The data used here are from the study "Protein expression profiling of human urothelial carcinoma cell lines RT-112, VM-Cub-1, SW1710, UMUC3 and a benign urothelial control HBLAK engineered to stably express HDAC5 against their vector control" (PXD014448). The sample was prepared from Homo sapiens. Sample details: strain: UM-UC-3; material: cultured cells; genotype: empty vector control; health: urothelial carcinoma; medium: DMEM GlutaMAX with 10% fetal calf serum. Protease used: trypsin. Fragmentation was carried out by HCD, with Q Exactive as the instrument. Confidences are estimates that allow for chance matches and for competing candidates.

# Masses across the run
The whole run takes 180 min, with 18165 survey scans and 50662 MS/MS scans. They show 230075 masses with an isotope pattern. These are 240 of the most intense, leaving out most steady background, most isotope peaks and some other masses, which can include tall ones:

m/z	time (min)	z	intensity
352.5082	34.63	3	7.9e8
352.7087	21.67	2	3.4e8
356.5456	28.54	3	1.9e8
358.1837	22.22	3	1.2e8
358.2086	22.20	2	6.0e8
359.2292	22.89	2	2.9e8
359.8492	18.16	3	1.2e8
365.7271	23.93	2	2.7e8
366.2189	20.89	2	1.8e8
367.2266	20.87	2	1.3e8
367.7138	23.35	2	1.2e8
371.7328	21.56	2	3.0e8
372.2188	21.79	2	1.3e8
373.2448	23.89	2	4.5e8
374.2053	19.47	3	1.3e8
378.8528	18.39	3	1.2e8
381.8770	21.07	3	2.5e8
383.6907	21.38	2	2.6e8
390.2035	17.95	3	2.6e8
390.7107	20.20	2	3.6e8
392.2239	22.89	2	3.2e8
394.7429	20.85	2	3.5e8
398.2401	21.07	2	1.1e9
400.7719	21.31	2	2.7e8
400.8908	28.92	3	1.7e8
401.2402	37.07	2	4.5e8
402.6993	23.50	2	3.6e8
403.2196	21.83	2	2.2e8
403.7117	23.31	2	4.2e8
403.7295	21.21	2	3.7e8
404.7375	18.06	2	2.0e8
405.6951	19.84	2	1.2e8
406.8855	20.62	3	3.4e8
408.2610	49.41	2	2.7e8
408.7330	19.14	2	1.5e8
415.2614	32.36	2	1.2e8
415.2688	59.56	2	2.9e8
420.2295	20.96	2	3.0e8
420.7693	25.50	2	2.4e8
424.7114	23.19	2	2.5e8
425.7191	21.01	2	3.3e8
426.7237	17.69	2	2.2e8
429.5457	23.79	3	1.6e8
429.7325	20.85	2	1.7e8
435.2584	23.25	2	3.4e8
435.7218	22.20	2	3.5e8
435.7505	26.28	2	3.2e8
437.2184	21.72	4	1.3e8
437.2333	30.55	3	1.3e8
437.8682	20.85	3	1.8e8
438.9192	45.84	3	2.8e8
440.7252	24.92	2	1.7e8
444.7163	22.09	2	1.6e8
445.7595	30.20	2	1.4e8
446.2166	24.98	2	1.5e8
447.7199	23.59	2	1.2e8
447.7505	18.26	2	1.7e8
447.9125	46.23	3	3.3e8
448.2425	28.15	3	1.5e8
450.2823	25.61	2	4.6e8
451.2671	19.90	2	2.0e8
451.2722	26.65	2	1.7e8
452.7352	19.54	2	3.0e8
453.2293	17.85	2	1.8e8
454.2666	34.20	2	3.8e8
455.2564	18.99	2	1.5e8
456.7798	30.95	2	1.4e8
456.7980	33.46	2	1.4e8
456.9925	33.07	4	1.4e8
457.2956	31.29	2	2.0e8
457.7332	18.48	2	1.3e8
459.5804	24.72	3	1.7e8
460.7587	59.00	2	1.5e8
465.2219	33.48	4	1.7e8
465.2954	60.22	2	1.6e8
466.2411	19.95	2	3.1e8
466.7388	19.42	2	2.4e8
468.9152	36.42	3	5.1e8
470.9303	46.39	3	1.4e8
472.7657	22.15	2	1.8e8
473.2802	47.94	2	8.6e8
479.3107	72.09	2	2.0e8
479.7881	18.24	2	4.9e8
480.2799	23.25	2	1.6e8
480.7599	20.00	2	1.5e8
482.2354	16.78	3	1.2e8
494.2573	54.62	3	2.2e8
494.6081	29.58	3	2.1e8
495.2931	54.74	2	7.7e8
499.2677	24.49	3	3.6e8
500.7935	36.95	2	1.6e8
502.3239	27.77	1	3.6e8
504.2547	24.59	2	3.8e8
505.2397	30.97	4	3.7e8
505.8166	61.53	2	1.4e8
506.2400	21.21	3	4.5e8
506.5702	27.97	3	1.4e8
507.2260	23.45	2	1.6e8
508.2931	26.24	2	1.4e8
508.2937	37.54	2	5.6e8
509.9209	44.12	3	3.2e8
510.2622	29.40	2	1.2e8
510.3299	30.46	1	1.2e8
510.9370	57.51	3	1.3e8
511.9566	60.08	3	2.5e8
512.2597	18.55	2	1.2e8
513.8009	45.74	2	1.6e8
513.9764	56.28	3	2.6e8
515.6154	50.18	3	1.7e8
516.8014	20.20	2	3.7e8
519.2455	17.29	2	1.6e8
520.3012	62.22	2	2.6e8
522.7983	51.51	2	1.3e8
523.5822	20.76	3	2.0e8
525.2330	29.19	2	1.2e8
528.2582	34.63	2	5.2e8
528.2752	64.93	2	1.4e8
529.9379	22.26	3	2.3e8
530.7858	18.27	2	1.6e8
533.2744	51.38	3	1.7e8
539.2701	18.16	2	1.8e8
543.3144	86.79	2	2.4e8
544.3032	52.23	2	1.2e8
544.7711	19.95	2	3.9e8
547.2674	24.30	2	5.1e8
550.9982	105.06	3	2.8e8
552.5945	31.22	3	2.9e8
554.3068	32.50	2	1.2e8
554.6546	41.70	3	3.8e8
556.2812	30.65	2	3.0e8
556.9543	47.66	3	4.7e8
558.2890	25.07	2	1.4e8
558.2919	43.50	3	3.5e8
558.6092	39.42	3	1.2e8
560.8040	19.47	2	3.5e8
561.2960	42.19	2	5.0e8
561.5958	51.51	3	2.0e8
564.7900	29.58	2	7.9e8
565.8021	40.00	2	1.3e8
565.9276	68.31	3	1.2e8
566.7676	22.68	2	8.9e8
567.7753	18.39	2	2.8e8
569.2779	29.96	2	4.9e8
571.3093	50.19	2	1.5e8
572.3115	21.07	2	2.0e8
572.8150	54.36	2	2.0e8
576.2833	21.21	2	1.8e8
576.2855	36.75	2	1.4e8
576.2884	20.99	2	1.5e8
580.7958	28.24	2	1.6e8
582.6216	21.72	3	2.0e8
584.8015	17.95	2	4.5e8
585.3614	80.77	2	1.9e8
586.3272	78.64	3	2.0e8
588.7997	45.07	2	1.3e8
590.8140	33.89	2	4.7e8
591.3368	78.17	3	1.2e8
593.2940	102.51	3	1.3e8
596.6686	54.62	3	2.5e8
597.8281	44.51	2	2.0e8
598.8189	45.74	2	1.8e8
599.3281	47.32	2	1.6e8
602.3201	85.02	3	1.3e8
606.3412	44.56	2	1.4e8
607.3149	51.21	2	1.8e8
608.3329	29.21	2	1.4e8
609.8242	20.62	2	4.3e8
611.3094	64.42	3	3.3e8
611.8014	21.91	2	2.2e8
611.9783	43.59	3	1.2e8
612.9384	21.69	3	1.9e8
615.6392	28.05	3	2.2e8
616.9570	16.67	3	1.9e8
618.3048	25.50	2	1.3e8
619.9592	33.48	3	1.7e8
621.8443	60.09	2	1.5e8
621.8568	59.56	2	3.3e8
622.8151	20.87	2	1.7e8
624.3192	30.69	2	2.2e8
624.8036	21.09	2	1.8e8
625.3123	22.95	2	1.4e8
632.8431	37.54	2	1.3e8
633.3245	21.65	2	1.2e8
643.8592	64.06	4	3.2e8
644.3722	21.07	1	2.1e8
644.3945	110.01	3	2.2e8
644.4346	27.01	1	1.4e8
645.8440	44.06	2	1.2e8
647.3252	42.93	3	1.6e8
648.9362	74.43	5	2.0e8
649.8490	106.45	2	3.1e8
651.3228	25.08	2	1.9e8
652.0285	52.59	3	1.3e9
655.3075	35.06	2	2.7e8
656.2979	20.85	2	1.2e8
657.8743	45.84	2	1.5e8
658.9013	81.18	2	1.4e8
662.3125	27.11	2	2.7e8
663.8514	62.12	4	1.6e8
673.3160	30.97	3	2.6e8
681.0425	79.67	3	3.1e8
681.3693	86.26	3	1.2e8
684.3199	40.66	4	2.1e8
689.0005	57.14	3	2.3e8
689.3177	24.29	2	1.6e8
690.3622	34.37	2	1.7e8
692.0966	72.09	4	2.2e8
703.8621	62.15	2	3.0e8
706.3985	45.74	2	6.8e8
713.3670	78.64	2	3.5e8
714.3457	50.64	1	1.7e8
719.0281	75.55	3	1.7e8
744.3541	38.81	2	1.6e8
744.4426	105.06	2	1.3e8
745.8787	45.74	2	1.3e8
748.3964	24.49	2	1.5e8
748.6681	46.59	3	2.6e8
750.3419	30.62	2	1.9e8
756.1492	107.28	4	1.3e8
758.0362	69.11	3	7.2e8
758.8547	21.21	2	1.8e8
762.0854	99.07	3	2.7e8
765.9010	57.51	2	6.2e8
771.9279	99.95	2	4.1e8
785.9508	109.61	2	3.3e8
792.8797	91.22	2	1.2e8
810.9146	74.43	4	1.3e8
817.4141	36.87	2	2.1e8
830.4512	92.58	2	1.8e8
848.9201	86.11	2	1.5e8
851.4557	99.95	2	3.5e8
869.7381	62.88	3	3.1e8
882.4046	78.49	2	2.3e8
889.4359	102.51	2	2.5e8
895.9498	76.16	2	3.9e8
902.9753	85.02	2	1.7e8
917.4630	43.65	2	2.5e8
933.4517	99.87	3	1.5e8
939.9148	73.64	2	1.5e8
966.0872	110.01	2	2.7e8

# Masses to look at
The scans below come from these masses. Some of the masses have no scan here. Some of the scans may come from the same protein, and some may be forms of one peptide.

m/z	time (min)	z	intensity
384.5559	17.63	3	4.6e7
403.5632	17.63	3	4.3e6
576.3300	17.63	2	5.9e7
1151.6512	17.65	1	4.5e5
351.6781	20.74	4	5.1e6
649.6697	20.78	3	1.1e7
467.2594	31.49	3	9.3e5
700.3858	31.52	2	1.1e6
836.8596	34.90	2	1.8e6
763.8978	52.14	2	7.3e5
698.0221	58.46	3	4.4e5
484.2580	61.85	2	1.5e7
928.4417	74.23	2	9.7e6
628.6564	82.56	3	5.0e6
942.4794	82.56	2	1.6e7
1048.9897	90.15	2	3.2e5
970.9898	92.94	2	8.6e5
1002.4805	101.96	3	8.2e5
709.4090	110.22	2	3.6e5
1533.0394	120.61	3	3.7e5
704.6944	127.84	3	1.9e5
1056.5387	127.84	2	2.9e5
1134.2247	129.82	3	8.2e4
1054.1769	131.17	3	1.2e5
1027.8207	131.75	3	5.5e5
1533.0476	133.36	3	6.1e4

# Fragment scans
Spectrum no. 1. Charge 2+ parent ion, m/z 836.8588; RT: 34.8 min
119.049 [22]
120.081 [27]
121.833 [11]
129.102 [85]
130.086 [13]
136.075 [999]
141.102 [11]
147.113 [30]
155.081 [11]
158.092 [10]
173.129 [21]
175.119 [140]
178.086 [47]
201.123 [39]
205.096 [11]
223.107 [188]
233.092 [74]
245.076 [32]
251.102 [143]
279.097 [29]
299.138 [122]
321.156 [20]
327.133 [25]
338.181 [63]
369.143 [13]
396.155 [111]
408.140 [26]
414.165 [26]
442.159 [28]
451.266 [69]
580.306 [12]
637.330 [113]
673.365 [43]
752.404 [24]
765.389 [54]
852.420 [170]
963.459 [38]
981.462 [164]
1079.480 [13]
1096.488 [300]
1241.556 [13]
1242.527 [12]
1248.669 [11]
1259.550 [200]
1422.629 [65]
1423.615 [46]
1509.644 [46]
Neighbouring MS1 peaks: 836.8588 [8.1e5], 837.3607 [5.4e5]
Labelled peaks: 136.075 = immonium Y | 158.092 = y1-NH3 | 175.119 = y1 | 223.107 = a2 | 233.092 = b2-H2O | 245.076 = internal-DE | 251.102 = b2 | 279.097 = internal-YD | 299.138 = internal-YY-CO | 321.156 = y2-NH3 | 327.133 = internal-YY | 338.181 = y2 | 396.155 = b3-H2O | 408.140 = internal-YDE | 414.165 = b3 | 442.159 = internal-YYD | 451.266 = y3 | 580.306 = y4 | 637.330 = y5 | 765.389 = y6 | 852.420 = y7 | 963.459 = y8-H2O | 981.462 = y8 | 1096.488 = y9 | 1242.527 = y10-NH3 | 1259.550 = y10 | 1509.644 = y12
Assignment: YSYYDESQGEIYR (confident)
Protein: Protein MEMO1 (MEMO1, Q9Y316)

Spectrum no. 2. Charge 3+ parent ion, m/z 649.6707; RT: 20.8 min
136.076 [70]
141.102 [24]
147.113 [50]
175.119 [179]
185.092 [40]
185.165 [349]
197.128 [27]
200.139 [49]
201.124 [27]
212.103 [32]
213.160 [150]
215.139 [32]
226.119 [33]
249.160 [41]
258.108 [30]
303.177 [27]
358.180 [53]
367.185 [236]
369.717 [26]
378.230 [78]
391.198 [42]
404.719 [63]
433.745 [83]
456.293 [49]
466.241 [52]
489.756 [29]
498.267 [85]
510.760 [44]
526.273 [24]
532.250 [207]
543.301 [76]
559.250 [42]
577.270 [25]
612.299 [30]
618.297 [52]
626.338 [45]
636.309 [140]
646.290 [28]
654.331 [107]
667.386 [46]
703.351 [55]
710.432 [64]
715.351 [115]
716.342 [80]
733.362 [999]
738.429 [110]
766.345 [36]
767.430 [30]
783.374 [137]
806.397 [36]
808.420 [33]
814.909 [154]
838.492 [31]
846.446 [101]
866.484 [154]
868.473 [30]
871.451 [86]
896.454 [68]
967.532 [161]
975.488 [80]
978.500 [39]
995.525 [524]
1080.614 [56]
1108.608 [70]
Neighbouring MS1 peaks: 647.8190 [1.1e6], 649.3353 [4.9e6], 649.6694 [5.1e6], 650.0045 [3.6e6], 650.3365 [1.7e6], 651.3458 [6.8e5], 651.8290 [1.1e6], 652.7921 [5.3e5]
Labelled peaks: nothing assigned
Assignment: no confident match

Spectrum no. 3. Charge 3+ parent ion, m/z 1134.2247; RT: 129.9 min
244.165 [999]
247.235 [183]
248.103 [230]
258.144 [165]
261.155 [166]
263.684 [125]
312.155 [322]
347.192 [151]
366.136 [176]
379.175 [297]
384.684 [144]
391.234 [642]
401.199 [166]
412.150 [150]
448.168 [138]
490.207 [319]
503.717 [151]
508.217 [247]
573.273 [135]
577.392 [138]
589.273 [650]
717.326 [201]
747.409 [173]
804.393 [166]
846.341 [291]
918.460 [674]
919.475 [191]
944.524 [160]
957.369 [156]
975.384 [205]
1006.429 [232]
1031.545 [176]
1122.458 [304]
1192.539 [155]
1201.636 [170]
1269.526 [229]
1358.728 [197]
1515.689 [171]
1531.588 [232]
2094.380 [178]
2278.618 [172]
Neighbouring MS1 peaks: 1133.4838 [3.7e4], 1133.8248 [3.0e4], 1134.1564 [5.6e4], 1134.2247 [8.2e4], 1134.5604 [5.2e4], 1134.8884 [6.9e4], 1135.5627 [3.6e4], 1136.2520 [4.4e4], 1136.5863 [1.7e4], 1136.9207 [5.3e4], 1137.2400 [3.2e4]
Labelled peaks: 244.165 = y2 | 258.144 = internal-GLS | 312.155 = internal-VDP | 391.234 = y3 | 747.409 = y6 | 918.460 = y8 | 1031.545 = y9 | 1201.636 = y11
Assignment: EVDPASNTYTLVTC(cam)LGLSYDGLLGNN(deam)QIFPK (tentative); EVDPASNTYTLVTC(cam)LGLSYDGLLGNNQ(deam)IFPK (doubtful); EVDPASNTYTLVTC(cam)LGLSYDGLLGN(deam)NQIFPK (doubtful)
Protein: Melanoma-associated antigen 4 (MAGEA4, P43358), if the peptide is right

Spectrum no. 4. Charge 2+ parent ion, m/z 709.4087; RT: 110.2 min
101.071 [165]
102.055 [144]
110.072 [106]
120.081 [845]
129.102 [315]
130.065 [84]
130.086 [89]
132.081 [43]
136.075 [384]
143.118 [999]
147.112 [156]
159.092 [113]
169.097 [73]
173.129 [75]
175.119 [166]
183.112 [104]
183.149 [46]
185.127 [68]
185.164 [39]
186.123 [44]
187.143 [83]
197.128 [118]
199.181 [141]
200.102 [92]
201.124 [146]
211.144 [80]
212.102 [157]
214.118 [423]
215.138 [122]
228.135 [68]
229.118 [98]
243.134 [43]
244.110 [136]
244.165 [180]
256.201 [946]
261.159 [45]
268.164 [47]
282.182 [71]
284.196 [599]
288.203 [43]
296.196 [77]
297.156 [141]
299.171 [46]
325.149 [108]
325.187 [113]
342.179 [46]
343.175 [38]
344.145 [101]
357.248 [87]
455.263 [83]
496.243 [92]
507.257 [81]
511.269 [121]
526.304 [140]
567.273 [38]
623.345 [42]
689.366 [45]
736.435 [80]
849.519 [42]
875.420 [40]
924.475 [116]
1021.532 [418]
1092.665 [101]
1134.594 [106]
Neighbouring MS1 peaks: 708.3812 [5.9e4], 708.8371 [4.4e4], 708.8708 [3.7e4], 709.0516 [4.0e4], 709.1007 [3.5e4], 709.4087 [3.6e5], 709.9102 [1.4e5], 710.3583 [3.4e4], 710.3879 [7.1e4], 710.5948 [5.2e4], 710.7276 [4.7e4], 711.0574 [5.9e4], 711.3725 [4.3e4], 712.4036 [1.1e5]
Labelled peaks: 102.055 = immonium E | 120.081 = immonium F | 129.102 = y1-H2O | 130.086 = y1-NH3 | 136.075 = immonium Y | 143.118 = a1 | 147.112 = y1 | 183.149 = internal-IP-CO | 185.127 = internal-LA | 211.144 = internal-IP | 256.201 = a2 | 261.159 = internal-FL | 284.196 = b2 | 342.179 = internal-PPF | 455.263 = internal-IPPF | 496.243 = y4 | 511.269 = y9++ | 526.304 = internal-PPFLA | 567.273 = y5 | 689.366 = internal-PPFLAY | 924.475 = y8 | 1021.532 = y9
Assignment: (cam)-IIIPPFLAYGEK (leaning)
Protein: Peptidyl-prolyl cis-trans isomerase FKBP10 (FKBP10, Q96AY3), if the peptide is right

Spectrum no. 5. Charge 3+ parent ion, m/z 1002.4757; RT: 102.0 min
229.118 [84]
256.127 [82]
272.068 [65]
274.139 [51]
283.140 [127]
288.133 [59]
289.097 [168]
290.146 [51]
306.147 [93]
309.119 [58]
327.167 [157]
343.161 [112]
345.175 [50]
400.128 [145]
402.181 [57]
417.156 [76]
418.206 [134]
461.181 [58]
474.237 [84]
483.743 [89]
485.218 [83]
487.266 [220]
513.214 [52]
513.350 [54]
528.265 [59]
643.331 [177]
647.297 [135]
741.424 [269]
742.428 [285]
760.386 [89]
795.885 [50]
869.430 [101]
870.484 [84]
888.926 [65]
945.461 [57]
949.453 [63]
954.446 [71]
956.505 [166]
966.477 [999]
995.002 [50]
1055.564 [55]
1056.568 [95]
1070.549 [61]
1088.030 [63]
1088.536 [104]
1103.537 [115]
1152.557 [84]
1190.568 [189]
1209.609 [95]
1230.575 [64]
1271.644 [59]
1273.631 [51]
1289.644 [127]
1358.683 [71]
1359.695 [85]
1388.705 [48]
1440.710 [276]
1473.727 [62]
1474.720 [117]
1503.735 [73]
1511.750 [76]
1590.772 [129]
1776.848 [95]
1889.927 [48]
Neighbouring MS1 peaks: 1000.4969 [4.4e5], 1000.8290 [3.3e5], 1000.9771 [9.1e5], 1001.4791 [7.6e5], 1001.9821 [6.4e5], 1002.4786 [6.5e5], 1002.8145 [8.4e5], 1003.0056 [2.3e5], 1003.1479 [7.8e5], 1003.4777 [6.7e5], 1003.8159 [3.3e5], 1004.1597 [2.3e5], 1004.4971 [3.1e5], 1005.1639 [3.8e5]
Labelled peaks: 283.140 = b3-H2O | 402.181 = internal-C(cam)QL | 417.156 = internal-QC(cam)Q | 461.181 = b4 | 483.743 = y8++ | 643.331 = y5 | 795.885 = y14++ | 869.430 = y7 | 888.926 = y15++ | 945.461 = y16++ | 949.453 = y8-NH3 | 966.477 = y8 | 995.002 = y17++ | 1088.030 = y19++ | 1088.536 = y19++ isotope | 1103.537 = y9 | 1152.557 = y20++ | 1190.568 = y10 | 1289.644 = y11 | 1388.705 = y12 | 1503.735 = y13 | 1590.772 = y14 | 1776.848 = y15 | 1889.927 = y16
Assignment: ATQC(cam)QLEADVLWSDVVSHPPEGPWQR (confident)
Protein: DNA polymerase delta catalytic subunit (POLD1, P28340)

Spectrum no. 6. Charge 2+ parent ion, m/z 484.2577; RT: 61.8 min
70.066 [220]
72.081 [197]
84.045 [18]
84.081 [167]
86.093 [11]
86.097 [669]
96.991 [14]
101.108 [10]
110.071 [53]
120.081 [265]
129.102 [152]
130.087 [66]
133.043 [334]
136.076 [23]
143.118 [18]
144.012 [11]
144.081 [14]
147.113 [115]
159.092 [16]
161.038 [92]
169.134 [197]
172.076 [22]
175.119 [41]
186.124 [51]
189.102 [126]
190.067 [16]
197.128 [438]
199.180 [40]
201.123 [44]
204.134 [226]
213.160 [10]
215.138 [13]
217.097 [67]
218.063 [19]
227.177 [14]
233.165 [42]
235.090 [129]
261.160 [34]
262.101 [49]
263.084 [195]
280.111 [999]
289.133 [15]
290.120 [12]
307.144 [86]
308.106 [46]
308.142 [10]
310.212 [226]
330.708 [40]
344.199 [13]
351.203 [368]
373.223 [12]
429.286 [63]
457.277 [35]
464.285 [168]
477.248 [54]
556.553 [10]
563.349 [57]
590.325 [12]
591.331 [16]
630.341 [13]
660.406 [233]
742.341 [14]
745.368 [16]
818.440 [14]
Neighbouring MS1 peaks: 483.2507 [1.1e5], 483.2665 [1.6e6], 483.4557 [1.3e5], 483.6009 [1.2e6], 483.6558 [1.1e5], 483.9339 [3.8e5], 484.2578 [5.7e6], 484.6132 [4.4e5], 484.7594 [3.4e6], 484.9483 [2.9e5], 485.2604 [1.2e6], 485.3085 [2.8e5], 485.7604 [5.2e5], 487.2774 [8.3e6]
Labelled peaks: 70.066 = immonium P | 72.081 = immonium V | 84.081 = immonium K-NH3 | 86.097 = immonium L/I | 101.108 = immonium K | 120.081 = immonium F | 129.102 = y1-H2O | 130.087 = y1-NH3 | 133.043 = a1 | 147.113 = y1 | 169.134 = internal-PV-CO | 186.124 = y2-H2O | 197.128 = internal-PV | 204.134 = y2 | 213.160 = internal-VI | 233.165 = internal-IF-CO | 261.160 = internal-IF | 280.111 = a2 | 308.106 = b2 | 310.212 = internal-PVI | 330.708 = y6++ | 344.199 = internal-FPV | 351.203 = y3 | 457.277 = internal-FPVI | 464.285 = y4 | 563.349 = y5 | 660.406 = y6
Assignment: C(cam)FPVIFGK (confident)
Protein: Melanoma-associated antigen 4 (MAGEA4, P43358)
Likely interfering peptide: SKDSLVDIIGIC(cam)K [z=3] - 307.144 = y2 | 477.248 = y4 | 630.341 = b6 | 745.368 = b7 | 818.440 = y7

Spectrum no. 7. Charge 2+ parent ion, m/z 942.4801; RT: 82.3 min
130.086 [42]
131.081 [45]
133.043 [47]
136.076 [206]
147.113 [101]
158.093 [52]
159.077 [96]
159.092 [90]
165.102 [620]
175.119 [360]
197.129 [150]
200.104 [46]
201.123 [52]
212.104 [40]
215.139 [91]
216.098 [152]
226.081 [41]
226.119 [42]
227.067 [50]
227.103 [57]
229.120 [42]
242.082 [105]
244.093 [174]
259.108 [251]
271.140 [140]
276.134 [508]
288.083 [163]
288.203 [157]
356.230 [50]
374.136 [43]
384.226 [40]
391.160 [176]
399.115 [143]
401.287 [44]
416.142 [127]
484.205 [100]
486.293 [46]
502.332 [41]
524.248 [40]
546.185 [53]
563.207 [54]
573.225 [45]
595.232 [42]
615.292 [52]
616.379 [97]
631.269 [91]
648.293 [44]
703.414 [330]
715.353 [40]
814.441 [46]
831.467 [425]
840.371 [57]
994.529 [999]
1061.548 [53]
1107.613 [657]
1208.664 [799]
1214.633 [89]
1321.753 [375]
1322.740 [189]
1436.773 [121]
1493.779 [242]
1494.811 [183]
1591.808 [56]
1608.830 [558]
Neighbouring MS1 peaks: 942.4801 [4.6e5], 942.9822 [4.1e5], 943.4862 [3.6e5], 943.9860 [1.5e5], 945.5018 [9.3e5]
Labelled peaks: 136.076 = immonium Y | 158.093 = y1-NH3 | 175.119 = y1 | 197.129 = internal-LT-H2O | 201.123 = internal-DL-CO | 215.139 = internal-LT | 216.098 = internal-QS | 229.120 = internal-DL | 244.093 = internal-QD | 259.108 = b2-NH3 | 276.134 = b2 | 288.083 = internal-DGD | 288.203 = y2 | 374.136 = b3-NH3 | 391.160 = b3 | 401.287 = y3 | 416.142 = internal-QDGD | 502.332 = y4 | 546.185 = b5-NH3 | 563.207 = b5 | 616.379 = y5 | 703.414 = y6 | 814.441 = y7-NH3 | 831.467 = y7 | 994.529 = y8 | 1107.613 = y9 | 1208.664 = y10 | 1321.753 = y11 | 1436.773 = y12 | 1493.779 = y13 | 1591.808 = y14-NH3 | 1608.830 = y14
Assignment: FQDGDLTLYQSNTILR (confident)
Protein: Glutathione S-transferase P (GSTP1, P09211)

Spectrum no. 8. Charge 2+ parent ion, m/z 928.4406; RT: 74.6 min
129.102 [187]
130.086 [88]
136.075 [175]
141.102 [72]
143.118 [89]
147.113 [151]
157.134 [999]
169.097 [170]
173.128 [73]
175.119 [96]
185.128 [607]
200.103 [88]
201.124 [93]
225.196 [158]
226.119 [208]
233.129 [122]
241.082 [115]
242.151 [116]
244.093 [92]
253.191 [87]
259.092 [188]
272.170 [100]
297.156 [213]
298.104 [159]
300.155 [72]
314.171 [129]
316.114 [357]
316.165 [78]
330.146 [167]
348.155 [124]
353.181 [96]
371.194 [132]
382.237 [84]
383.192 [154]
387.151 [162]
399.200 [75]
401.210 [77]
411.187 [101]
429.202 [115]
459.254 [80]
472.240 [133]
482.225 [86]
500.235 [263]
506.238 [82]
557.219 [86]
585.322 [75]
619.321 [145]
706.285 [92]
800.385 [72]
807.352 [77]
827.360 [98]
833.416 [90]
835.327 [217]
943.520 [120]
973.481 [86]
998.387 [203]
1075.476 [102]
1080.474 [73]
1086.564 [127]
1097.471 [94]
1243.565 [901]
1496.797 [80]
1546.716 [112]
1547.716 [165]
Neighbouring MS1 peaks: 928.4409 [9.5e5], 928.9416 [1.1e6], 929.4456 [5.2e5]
Labelled peaks: 129.102 = y1-H2O | 130.086 = y1-NH3 | 136.075 = immonium Y | 147.113 = y1 | 157.134 = a2 | 185.128 = b2 | 298.104 = internal-EEG-H2O | 300.155 = internal-EGI | 314.171 = b3 | 316.114 = internal-EEG | 316.165 = internal-PAF | 472.240 = a5 | 482.225 = b5-H2O | 500.235 = b5 | 706.285 = internal-PAFTC(cam)E | 827.360 = y6 | 1075.476 = y8 | 1243.565 = y10
Assignment: AIEEGIPAFTC(cam)EEYVK (fairly confident)
Protein: Exosome complex exonuclease RRP44 (DIS3, Q9Y2L1)

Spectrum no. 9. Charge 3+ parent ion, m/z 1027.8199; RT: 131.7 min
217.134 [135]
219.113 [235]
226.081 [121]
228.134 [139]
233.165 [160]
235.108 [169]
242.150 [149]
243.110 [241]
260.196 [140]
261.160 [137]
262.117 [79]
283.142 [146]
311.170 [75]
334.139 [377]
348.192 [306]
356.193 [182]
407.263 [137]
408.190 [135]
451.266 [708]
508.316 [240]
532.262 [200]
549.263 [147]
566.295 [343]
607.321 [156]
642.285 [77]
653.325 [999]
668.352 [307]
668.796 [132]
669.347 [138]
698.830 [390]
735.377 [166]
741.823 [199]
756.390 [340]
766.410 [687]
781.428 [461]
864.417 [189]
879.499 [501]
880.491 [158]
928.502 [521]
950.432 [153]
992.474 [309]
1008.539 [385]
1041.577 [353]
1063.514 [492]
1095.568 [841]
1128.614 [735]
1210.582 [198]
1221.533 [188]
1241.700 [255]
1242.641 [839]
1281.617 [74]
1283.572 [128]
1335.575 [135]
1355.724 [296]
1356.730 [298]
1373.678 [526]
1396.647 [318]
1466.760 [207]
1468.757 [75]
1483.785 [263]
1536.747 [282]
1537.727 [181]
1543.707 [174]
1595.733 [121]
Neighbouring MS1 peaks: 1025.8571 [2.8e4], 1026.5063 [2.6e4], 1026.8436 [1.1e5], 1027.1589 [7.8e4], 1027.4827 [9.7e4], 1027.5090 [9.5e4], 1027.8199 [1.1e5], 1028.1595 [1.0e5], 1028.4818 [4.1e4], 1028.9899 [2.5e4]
Labelled peaks: nothing assigned
Assignment: unassigned

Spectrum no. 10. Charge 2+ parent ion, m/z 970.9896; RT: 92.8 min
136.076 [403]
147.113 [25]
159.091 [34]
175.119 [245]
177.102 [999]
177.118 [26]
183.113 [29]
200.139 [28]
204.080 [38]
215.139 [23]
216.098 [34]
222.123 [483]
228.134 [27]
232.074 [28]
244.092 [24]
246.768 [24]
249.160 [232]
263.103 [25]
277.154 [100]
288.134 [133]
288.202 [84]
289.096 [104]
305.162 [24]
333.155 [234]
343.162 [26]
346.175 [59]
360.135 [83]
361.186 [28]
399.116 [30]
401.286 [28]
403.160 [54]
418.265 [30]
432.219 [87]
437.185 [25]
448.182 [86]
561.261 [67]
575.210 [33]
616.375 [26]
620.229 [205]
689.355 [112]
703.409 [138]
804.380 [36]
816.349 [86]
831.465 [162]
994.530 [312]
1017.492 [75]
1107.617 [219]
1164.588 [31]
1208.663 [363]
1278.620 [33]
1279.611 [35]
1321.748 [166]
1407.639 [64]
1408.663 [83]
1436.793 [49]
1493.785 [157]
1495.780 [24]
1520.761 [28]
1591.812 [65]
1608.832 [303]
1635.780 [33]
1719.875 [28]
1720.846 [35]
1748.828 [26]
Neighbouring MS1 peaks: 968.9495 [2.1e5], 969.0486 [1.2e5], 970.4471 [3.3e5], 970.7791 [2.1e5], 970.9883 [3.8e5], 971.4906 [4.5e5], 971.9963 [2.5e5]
Compared with scan 7, the neutral mass is about 57.02 Da heavier. Shared peaks include scan 7's y6, y7, y8, y9, y10, y11, y13 and y14. Moved by the same mass: scan 7's b2 to 333.155, b3 to 448.182, b5 to 620.229.
Labelled peaks: 136.076 = immonium Y | 175.119 = y1 | 177.102 = a1 | 215.139 = internal-LT | 216.098 = internal-QS | 244.092 = internal-QD | 249.160 = internal-LY-CO | 277.154 = internal-LY | 288.202 = y2 | 305.162 = a2 | 333.155 = b2 | 401.286 = y3 | 448.182 = b3 | 616.375 = y5 | 620.229 = b5 | 703.409 = y6 | 816.349 = b7-H2O | 831.465 = y7 | 994.530 = y8 | 1107.617 = y9 | 1208.663 = y10 | 1321.748 = y11 | 1493.785 = y13 | 1591.812 = y14-NH3 | 1608.832 = y14 | 1635.780 = b14-H2O | 1748.828 = b15-H2O
Assignment: (cam)-FQDGDLTLYQSNTILR (leaning)
Protein: Glutathione S-transferase P (GSTP1, P09211), if the peptide is right

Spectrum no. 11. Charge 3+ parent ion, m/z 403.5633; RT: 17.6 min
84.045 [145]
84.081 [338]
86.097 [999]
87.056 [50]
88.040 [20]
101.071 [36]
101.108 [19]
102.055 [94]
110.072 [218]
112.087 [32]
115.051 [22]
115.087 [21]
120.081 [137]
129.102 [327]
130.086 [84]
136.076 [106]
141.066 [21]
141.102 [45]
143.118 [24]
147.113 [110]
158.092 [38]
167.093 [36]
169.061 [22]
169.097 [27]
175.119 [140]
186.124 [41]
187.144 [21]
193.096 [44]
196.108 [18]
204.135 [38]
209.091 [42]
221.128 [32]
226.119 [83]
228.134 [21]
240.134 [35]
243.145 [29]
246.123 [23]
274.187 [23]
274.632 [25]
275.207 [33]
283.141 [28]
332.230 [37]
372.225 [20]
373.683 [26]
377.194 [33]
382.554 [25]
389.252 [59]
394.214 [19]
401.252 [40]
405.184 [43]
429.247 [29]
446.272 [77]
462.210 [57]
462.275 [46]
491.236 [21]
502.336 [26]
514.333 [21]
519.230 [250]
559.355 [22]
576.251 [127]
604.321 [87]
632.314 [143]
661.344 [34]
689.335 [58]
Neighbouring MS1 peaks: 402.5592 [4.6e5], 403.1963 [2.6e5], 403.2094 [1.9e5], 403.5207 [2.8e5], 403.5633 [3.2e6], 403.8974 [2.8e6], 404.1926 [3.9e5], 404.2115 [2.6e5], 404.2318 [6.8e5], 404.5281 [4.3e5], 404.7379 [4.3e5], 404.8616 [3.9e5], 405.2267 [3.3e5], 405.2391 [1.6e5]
Labelled peaks: 84.045 = immonium E-H2O | 84.081 = immonium K-NH3 | 86.097 = immonium L/I | 87.056 = immonium N | 101.108 = immonium K | 102.055 = a1 | 110.072 = immonium H | 115.051 = internal-GG | 129.102 = y1-H2O | 130.086 = y1-NH3 | 147.113 = y1 | 169.061 = b2-H2O | 228.134 = internal-IN | 243.145 = internal-NK | 275.207 = y2 | 372.225 = y3-NH3 | 389.252 = y3 | 462.210 = b4-H2O | 462.275 = y8++ | 502.336 = y4 | 519.230 = b5-H2O | 576.251 = b6-H2O | 689.335 = b7-H2O
Assignment: EGVH(cam)GGLINKK (tentative); EGVHGGLINK(cam)K (doubtful)
Protein: Profilin-1 (PFN1, P07737), if the peptide is right

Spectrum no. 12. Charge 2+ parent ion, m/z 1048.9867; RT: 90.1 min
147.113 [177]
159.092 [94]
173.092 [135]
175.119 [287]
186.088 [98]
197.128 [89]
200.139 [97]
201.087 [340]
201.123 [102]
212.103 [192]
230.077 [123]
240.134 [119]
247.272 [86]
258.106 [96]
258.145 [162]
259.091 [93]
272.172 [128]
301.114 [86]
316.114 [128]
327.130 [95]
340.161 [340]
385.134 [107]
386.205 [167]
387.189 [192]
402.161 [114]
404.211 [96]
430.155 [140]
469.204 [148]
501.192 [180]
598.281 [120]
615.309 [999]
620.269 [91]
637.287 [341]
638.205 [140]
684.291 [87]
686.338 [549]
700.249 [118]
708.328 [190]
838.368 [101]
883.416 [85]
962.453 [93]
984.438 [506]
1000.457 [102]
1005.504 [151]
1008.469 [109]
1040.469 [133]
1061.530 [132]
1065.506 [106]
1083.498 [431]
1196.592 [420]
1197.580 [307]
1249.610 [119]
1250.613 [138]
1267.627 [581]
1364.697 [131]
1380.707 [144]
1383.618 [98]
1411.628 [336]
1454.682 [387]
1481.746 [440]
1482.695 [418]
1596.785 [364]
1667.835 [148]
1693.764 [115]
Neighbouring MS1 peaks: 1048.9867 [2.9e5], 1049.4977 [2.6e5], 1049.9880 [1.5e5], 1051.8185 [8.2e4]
Labelled peaks: 147.113 = y1 | 173.092 = a2 | 186.088 = internal-NA | 201.087 = b2 | 212.103 = internal-PN | 230.077 = internal-DN | 258.106 = internal-QE | 258.145 = y2-H2O | 301.114 = internal-DNA | 316.114 = b3 | 340.161 = internal-PNQ | 386.205 = y3-H2O | 387.189 = y3-NH3 | 402.161 = a4 | 404.211 = y3 | 430.155 = b4 | 469.204 = internal-VFE(na)A | 501.192 = b5 | 598.281 = y5-NH3 | 615.309 = y5 | 686.338 = y6 | 700.249 = b7-NH3 | 984.438 = y8 | 1040.469 = p-NH3++ | 1065.506 = y9-H2O | 1083.498 = y9 | 1196.592 = y10 | 1249.610 = y11-H2O | 1250.613 = y11-NH3 | 1267.627 = y11 | 1380.707 = y12 | 1411.628 = b13 | 1481.746 = y13 | 1596.785 = y14 | 1667.835 = y15 | 1693.764 = b16
Assignment: AEDNADTLALVFEAPNQEK and a sodium ion in place of a proton (+21.982 Da), position not fixed by the fragments (fairly confident)
Protein: Proliferating cell nuclear antigen (PCNA, P12004)

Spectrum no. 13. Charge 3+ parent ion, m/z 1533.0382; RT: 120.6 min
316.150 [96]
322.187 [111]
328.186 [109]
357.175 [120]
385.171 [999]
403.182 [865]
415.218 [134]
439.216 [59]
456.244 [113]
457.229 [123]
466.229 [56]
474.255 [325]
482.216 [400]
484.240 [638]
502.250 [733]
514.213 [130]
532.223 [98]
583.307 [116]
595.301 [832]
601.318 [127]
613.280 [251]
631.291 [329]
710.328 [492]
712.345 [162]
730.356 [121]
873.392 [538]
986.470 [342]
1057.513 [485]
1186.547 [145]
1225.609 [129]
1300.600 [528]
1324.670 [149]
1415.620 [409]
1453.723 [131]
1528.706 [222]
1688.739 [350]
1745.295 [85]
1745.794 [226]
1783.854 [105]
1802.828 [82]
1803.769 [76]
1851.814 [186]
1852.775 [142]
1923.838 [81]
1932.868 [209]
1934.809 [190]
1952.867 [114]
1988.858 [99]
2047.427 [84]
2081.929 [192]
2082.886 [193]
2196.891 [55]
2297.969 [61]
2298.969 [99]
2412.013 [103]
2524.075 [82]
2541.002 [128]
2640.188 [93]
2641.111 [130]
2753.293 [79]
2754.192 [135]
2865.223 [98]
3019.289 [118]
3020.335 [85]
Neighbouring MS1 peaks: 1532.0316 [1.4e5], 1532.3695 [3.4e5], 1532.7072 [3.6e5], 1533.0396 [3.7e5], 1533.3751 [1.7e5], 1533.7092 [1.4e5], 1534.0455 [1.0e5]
Labelled peaks: 322.187 = y2 | 482.216 = y3 | 595.301 = y4 | 710.328 = y5 | 1300.600 = b12 | 1952.867 = y33-NH3++
Assignment: EDMALLADC(cam)ALPPELRGDLWELPFPC(cam)PDGFNSC(cam)PDIC(cam)FR as its M+3 isotope (tentative); DKAGMAAHFQQLGPPAPGATSNVC(cam)PTC(cam)PMMLPNRC(cam)SFSAHQR as its M+1 isotope (doubtful)
Protein: Ankyrin repeat and BTB/POZ domain-containing protein 1 (ABTB1, Q969K4), if the peptide is right

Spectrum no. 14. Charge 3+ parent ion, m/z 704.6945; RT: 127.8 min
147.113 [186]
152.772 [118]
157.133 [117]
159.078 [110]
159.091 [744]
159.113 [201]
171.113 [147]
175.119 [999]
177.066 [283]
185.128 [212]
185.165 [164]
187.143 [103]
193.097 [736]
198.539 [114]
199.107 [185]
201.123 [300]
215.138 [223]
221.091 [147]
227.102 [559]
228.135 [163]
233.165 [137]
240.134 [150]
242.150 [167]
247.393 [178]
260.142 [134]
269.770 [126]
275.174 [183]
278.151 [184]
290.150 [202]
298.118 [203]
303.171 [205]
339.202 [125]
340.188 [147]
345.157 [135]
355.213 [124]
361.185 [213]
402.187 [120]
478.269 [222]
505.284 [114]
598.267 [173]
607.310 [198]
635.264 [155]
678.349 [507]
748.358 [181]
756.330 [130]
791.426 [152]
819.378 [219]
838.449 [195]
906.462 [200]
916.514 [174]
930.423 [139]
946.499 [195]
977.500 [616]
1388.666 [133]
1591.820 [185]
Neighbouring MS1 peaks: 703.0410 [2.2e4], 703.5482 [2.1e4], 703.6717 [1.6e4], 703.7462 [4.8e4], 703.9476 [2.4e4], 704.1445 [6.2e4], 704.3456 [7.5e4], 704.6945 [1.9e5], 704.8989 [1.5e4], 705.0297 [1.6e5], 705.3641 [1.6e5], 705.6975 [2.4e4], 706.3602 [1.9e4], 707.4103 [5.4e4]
Labelled peaks: 147.113 = y1 | 159.091 = immonium W | 193.097 = a2 | 221.091 = b2 | 242.150 = internal-AIG | 260.142 = y2-H2O | 278.151 = y2 | 345.157 = internal-SWA | 478.269 = y4 | 607.310 = y5 | 678.349 = y6 | 791.426 = y7 | 906.462 = y8 | 946.499 = y18++ | 977.500 = y9
Assignment: GYTSWAIGLSVADLAESIMK (fairly confident)
Protein: L-lactate dehydrogenase A chain (LDHA, P00338)

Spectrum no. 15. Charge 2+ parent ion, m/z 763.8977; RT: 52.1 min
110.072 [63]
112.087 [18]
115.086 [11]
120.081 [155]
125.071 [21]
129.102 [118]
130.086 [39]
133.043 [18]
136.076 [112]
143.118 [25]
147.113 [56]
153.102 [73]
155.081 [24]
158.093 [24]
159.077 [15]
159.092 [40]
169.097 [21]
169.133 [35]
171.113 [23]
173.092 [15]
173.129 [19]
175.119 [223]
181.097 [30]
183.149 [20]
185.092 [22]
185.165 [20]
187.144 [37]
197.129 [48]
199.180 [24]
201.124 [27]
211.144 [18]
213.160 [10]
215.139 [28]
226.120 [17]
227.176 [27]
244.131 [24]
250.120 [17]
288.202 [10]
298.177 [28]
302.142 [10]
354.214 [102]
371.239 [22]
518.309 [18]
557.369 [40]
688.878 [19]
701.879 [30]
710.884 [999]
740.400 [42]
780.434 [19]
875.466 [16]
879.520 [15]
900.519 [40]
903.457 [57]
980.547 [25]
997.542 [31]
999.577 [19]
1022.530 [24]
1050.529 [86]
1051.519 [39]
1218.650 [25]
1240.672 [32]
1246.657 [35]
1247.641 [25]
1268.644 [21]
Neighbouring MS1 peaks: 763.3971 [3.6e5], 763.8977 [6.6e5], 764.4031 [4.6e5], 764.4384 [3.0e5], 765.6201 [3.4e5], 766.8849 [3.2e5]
Labelled peaks: 112.087 = immonium R-NH3 | 120.081 = immonium F | 136.076 = immonium Y | 158.093 = y1-NH3 | 175.119 = y1 | 354.214 = y3-NH3 | 371.239 = y3 | 518.309 = y4 | 780.434 = y6 | 879.520 = y7 | 980.547 = y8 | 1240.672 = y10
Assignment: (ac)-M(ox)PPYTVVYFPVR (fairly confident)
Protein: Glutathione S-transferase P (GSTP1, P09211)

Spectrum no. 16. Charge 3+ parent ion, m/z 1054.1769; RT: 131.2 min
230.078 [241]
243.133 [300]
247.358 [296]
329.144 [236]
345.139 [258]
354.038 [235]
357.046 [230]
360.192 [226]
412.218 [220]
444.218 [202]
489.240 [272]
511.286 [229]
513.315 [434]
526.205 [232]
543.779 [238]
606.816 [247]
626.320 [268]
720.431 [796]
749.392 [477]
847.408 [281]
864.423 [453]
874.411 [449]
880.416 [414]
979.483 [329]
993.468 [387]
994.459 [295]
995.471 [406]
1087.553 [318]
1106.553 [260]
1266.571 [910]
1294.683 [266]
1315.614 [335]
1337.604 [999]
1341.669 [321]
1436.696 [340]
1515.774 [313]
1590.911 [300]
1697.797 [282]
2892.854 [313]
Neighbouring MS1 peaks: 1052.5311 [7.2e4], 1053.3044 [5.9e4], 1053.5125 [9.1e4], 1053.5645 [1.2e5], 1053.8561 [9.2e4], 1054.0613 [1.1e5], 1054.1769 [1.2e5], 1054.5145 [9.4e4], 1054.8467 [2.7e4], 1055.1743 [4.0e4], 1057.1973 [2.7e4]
Labelled peaks: 329.144 = internal-VND | 489.240 = y4 | 543.779 = b9++ | 749.392 = y6 | 847.408 = y7-NH3 | 864.423 = y7 | 874.411 = b7 | 993.468 = y8 | 1106.553 = y9 | 1266.571 = y10 | 1315.614 = b11 | 1337.604 = y11 | 1436.696 = y12
Assignment: LREC(cam)ESVLVNDFFLVAC(cam)LEDFIENAR as its M+2 isotope (leaning); LREC(cam)ESVLVN(deam)DFFLVAC(cam)LEDFIENAR as its M+1 isotope (doubtful)
Protein: Eukaryotic translation initiation factor 3 subunit E (EIF3E, P60228)

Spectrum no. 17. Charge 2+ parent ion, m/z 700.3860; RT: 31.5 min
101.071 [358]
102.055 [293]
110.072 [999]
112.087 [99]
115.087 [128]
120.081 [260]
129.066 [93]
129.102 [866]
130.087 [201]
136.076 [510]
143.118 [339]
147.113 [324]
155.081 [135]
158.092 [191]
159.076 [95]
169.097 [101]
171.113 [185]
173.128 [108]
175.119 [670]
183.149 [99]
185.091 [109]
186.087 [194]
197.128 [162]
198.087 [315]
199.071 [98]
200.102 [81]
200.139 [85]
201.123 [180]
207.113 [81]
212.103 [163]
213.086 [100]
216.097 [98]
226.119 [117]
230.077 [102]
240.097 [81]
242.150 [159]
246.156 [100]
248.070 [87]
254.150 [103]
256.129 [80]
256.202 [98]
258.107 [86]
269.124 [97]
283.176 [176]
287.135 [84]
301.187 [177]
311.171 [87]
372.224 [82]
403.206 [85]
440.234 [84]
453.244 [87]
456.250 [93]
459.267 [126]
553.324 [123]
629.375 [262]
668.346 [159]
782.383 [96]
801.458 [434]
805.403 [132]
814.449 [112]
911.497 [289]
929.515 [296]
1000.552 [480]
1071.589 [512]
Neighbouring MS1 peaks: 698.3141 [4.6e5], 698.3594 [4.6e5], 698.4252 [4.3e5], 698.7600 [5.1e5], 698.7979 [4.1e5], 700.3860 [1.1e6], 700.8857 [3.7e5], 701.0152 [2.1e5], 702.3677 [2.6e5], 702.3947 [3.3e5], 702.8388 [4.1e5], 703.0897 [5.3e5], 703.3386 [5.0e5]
Labelled peaks: 101.071 = immonium Q | 112.087 = immonium R-NH3 | 158.092 = y1-NH3 | 159.076 = b2 | 175.119 = y1 | 198.087 = b3-H2O | 216.097 = b3 | 242.150 = internal-GIA | 246.156 = y2 | 311.171 = b4-H2O | 453.244 = b6-H2O | 459.267 = y5 | 629.375 = y7 | 801.458 = y9 | 911.497 = y10-H2O | 929.515 = y10 | 1000.552 = y11 | 1071.589 = y12
Assignment: GTGIAAQTAGIAAAAR (confident)
Protein: Small ribosomal subunit protein uS11m (MRPS11, P82912)

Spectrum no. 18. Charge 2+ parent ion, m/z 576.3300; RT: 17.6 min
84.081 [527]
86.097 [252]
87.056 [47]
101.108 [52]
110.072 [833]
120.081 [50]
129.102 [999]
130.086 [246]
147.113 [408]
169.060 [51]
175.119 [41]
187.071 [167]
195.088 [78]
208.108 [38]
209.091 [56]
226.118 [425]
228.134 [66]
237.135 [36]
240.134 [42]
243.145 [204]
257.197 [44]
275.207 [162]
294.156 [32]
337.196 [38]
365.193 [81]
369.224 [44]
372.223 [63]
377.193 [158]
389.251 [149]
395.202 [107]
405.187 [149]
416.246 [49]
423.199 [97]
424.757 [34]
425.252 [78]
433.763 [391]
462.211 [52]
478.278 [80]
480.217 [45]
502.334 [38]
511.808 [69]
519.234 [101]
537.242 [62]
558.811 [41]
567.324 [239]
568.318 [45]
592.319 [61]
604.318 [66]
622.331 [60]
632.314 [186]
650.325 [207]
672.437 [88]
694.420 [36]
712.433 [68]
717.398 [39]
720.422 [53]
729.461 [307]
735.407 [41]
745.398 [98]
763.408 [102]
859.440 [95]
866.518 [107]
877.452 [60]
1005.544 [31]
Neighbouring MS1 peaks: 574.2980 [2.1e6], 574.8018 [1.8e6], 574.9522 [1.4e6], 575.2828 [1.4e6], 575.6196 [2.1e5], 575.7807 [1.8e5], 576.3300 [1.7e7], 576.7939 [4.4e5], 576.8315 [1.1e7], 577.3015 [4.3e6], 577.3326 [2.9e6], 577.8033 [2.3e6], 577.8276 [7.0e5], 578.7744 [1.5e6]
Labelled peaks: 84.081 = immonium K-NH3 | 86.097 = immonium L/I | 87.056 = immonium N | 101.108 = immonium K | 110.072 = immonium H | 129.102 = y1-H2O | 130.086 = y1-NH3 | 147.113 = y1 | 169.060 = b2-H2O | 187.071 = b2 | 195.088 = internal-HG | 228.134 = internal-IN | 237.135 = internal-VH | 243.145 = internal-NK | 257.197 = y2-H2O | 275.207 = y2 | 294.156 = internal-GVH | 365.193 = internal-HGGL | 372.223 = y3-NH3 | 389.251 = y3 | 395.202 = a4 | 405.187 = b4-H2O | 423.199 = b4 | 425.252 = y8-NH3++ | 433.763 = y8++ | 462.211 = b5-H2O | 480.217 = b5 | 502.334 = y4 | 511.808 = y10++ | 519.234 = b6-H2O | 537.242 = b6 | 567.324 = p-H2O++ | 622.331 = a7 | 632.314 = b7-H2O | 650.325 = b7 | 672.437 = y6 | 712.433 = y7-NH3 | 729.461 = y7 | 745.398 = b8-H2O | 763.408 = b8 | 859.440 = b9-H2O | 866.518 = y8 | 877.452 = b9 | 1005.544 = b10
Assignment: EGVHGGLINKK (confident)
Protein: Profilin-1 (PFN1, P07737)

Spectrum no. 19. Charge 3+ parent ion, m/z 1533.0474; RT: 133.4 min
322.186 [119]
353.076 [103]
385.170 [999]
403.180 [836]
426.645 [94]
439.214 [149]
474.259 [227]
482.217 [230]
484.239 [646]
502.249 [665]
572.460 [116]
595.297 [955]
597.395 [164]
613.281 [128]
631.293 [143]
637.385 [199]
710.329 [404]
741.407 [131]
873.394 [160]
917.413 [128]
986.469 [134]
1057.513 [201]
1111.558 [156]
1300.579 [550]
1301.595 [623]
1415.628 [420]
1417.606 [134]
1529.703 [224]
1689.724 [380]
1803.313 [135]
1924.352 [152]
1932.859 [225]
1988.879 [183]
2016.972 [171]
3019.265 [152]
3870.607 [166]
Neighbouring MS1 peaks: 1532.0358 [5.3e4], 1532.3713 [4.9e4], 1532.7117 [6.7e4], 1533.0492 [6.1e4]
Labelled peaks: nothing assigned
Assignment: NPIPFPETFDGDTDRLPEFIVQTSSYMFVDENTFSNDALK (tentative)

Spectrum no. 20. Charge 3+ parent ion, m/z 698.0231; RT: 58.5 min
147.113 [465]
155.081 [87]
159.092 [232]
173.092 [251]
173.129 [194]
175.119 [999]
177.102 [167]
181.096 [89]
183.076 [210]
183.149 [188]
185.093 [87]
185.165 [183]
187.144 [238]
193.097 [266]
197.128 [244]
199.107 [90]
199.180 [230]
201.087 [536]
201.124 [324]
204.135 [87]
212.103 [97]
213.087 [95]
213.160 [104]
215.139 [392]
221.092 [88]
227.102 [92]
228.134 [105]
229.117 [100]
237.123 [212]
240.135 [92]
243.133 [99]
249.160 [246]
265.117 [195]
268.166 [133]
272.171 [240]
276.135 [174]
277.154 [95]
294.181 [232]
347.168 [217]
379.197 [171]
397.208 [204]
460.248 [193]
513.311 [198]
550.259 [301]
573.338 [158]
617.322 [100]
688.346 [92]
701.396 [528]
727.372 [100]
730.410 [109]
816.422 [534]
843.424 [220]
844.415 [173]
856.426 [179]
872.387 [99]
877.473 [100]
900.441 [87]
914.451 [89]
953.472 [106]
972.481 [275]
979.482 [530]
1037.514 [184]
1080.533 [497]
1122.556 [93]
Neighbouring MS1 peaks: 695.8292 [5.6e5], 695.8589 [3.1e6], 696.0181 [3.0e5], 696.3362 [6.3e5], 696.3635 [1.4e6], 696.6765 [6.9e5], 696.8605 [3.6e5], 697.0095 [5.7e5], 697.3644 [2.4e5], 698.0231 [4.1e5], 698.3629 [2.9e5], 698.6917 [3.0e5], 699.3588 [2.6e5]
Labelled peaks: 147.113 = y1 | 617.322 = y5 | 727.372 = b6 | 730.410 = y6 | 877.473 = y7 | 1037.514 = y8
Assignment: (cam)-GKENQLQLSC(cam)FINQEVK (doubtful)
Protein: Ubiquitin carboxyl-terminal hydrolase 14 (USP14, P54578), if the peptide is right

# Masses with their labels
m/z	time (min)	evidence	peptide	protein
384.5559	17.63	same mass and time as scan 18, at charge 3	EGVHGGLINKK	PFN1
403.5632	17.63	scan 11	EGVH(cam)GGLINKK (only a guess)	PFN1, if the peptide is right
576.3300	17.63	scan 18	EGVHGGLINKK	PFN1
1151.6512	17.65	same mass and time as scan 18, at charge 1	EGVHGGLINKK	PFN1
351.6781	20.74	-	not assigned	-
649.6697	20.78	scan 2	not assigned	-
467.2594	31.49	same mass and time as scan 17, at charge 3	GTGIAAQTAGIAAAAR	MRPS11
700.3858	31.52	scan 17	GTGIAAQTAGIAAAAR	MRPS11
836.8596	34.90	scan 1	YSYYDESQGEIYR	MEMO1
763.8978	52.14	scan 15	(ac)-M(ox)PPYTVVYFPVR	GSTP1
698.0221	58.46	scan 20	(cam)-GKENQLQLSC(cam)FINQEVK (only a guess)	USP14, if the peptide is right
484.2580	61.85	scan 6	C(cam)FPVIFGK	MAGEA4
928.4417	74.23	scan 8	AIEEGIPAFTC(cam)EEYVK	DIS3
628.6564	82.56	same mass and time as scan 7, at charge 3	FQDGDLTLYQSNTILR	GSTP1
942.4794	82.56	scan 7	FQDGDLTLYQSNTILR	GSTP1
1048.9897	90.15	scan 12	AEDNADTLALVFEAPNQEK with a sodium ion in place of a proton (+21.982 Da) (unlocalised)	PCNA
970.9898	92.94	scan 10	(cam)-FQDGDLTLYQSNTILR (uncertain)	GSTP1, if the peptide is right
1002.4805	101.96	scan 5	ATQC(cam)QLEADVLWSDVVSHPPEGPWQR	POLD1
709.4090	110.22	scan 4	(cam)-IIIPPFLAYGEK (uncertain)	FKBP10, if the peptide is right
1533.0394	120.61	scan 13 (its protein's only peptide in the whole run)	EDMALLADC(cam)ALPPELRGDLWELPFPC(cam)PDGFNSC(cam)PDIC(cam)FR as its M+3 isotope (uncertain)	ABTB1, if the peptide is right (rests on one peptide)
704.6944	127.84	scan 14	GYTSWAIGLSVADLAESIMK	LDHA
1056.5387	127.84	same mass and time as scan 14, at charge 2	GYTSWAIGLSVADLAESIMK	LDHA
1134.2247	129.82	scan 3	EVDPASNTYTLVTC(cam)LGLSYDGLLGNN(deam)QIFPK (only a guess)	MAGEA4, if the peptide is right
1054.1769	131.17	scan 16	LREC(cam)ESVLVNDFFLVAC(cam)LEDFIENAR as its M+2 isotope (uncertain)	EIF3E
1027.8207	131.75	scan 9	not assigned	-
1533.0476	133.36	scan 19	NPIPFPETFDGDTDRLPEFIVQTSSYMFVDENTFSNDALK (uncertain)	-

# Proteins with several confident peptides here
- Scans 7 and 15: 2 peptides of Glutathione S-transferase P (GSTP1, P09211). These scans cover residues 1-12 and 56-71 of its 210 residues. Scan 10 may belong here too.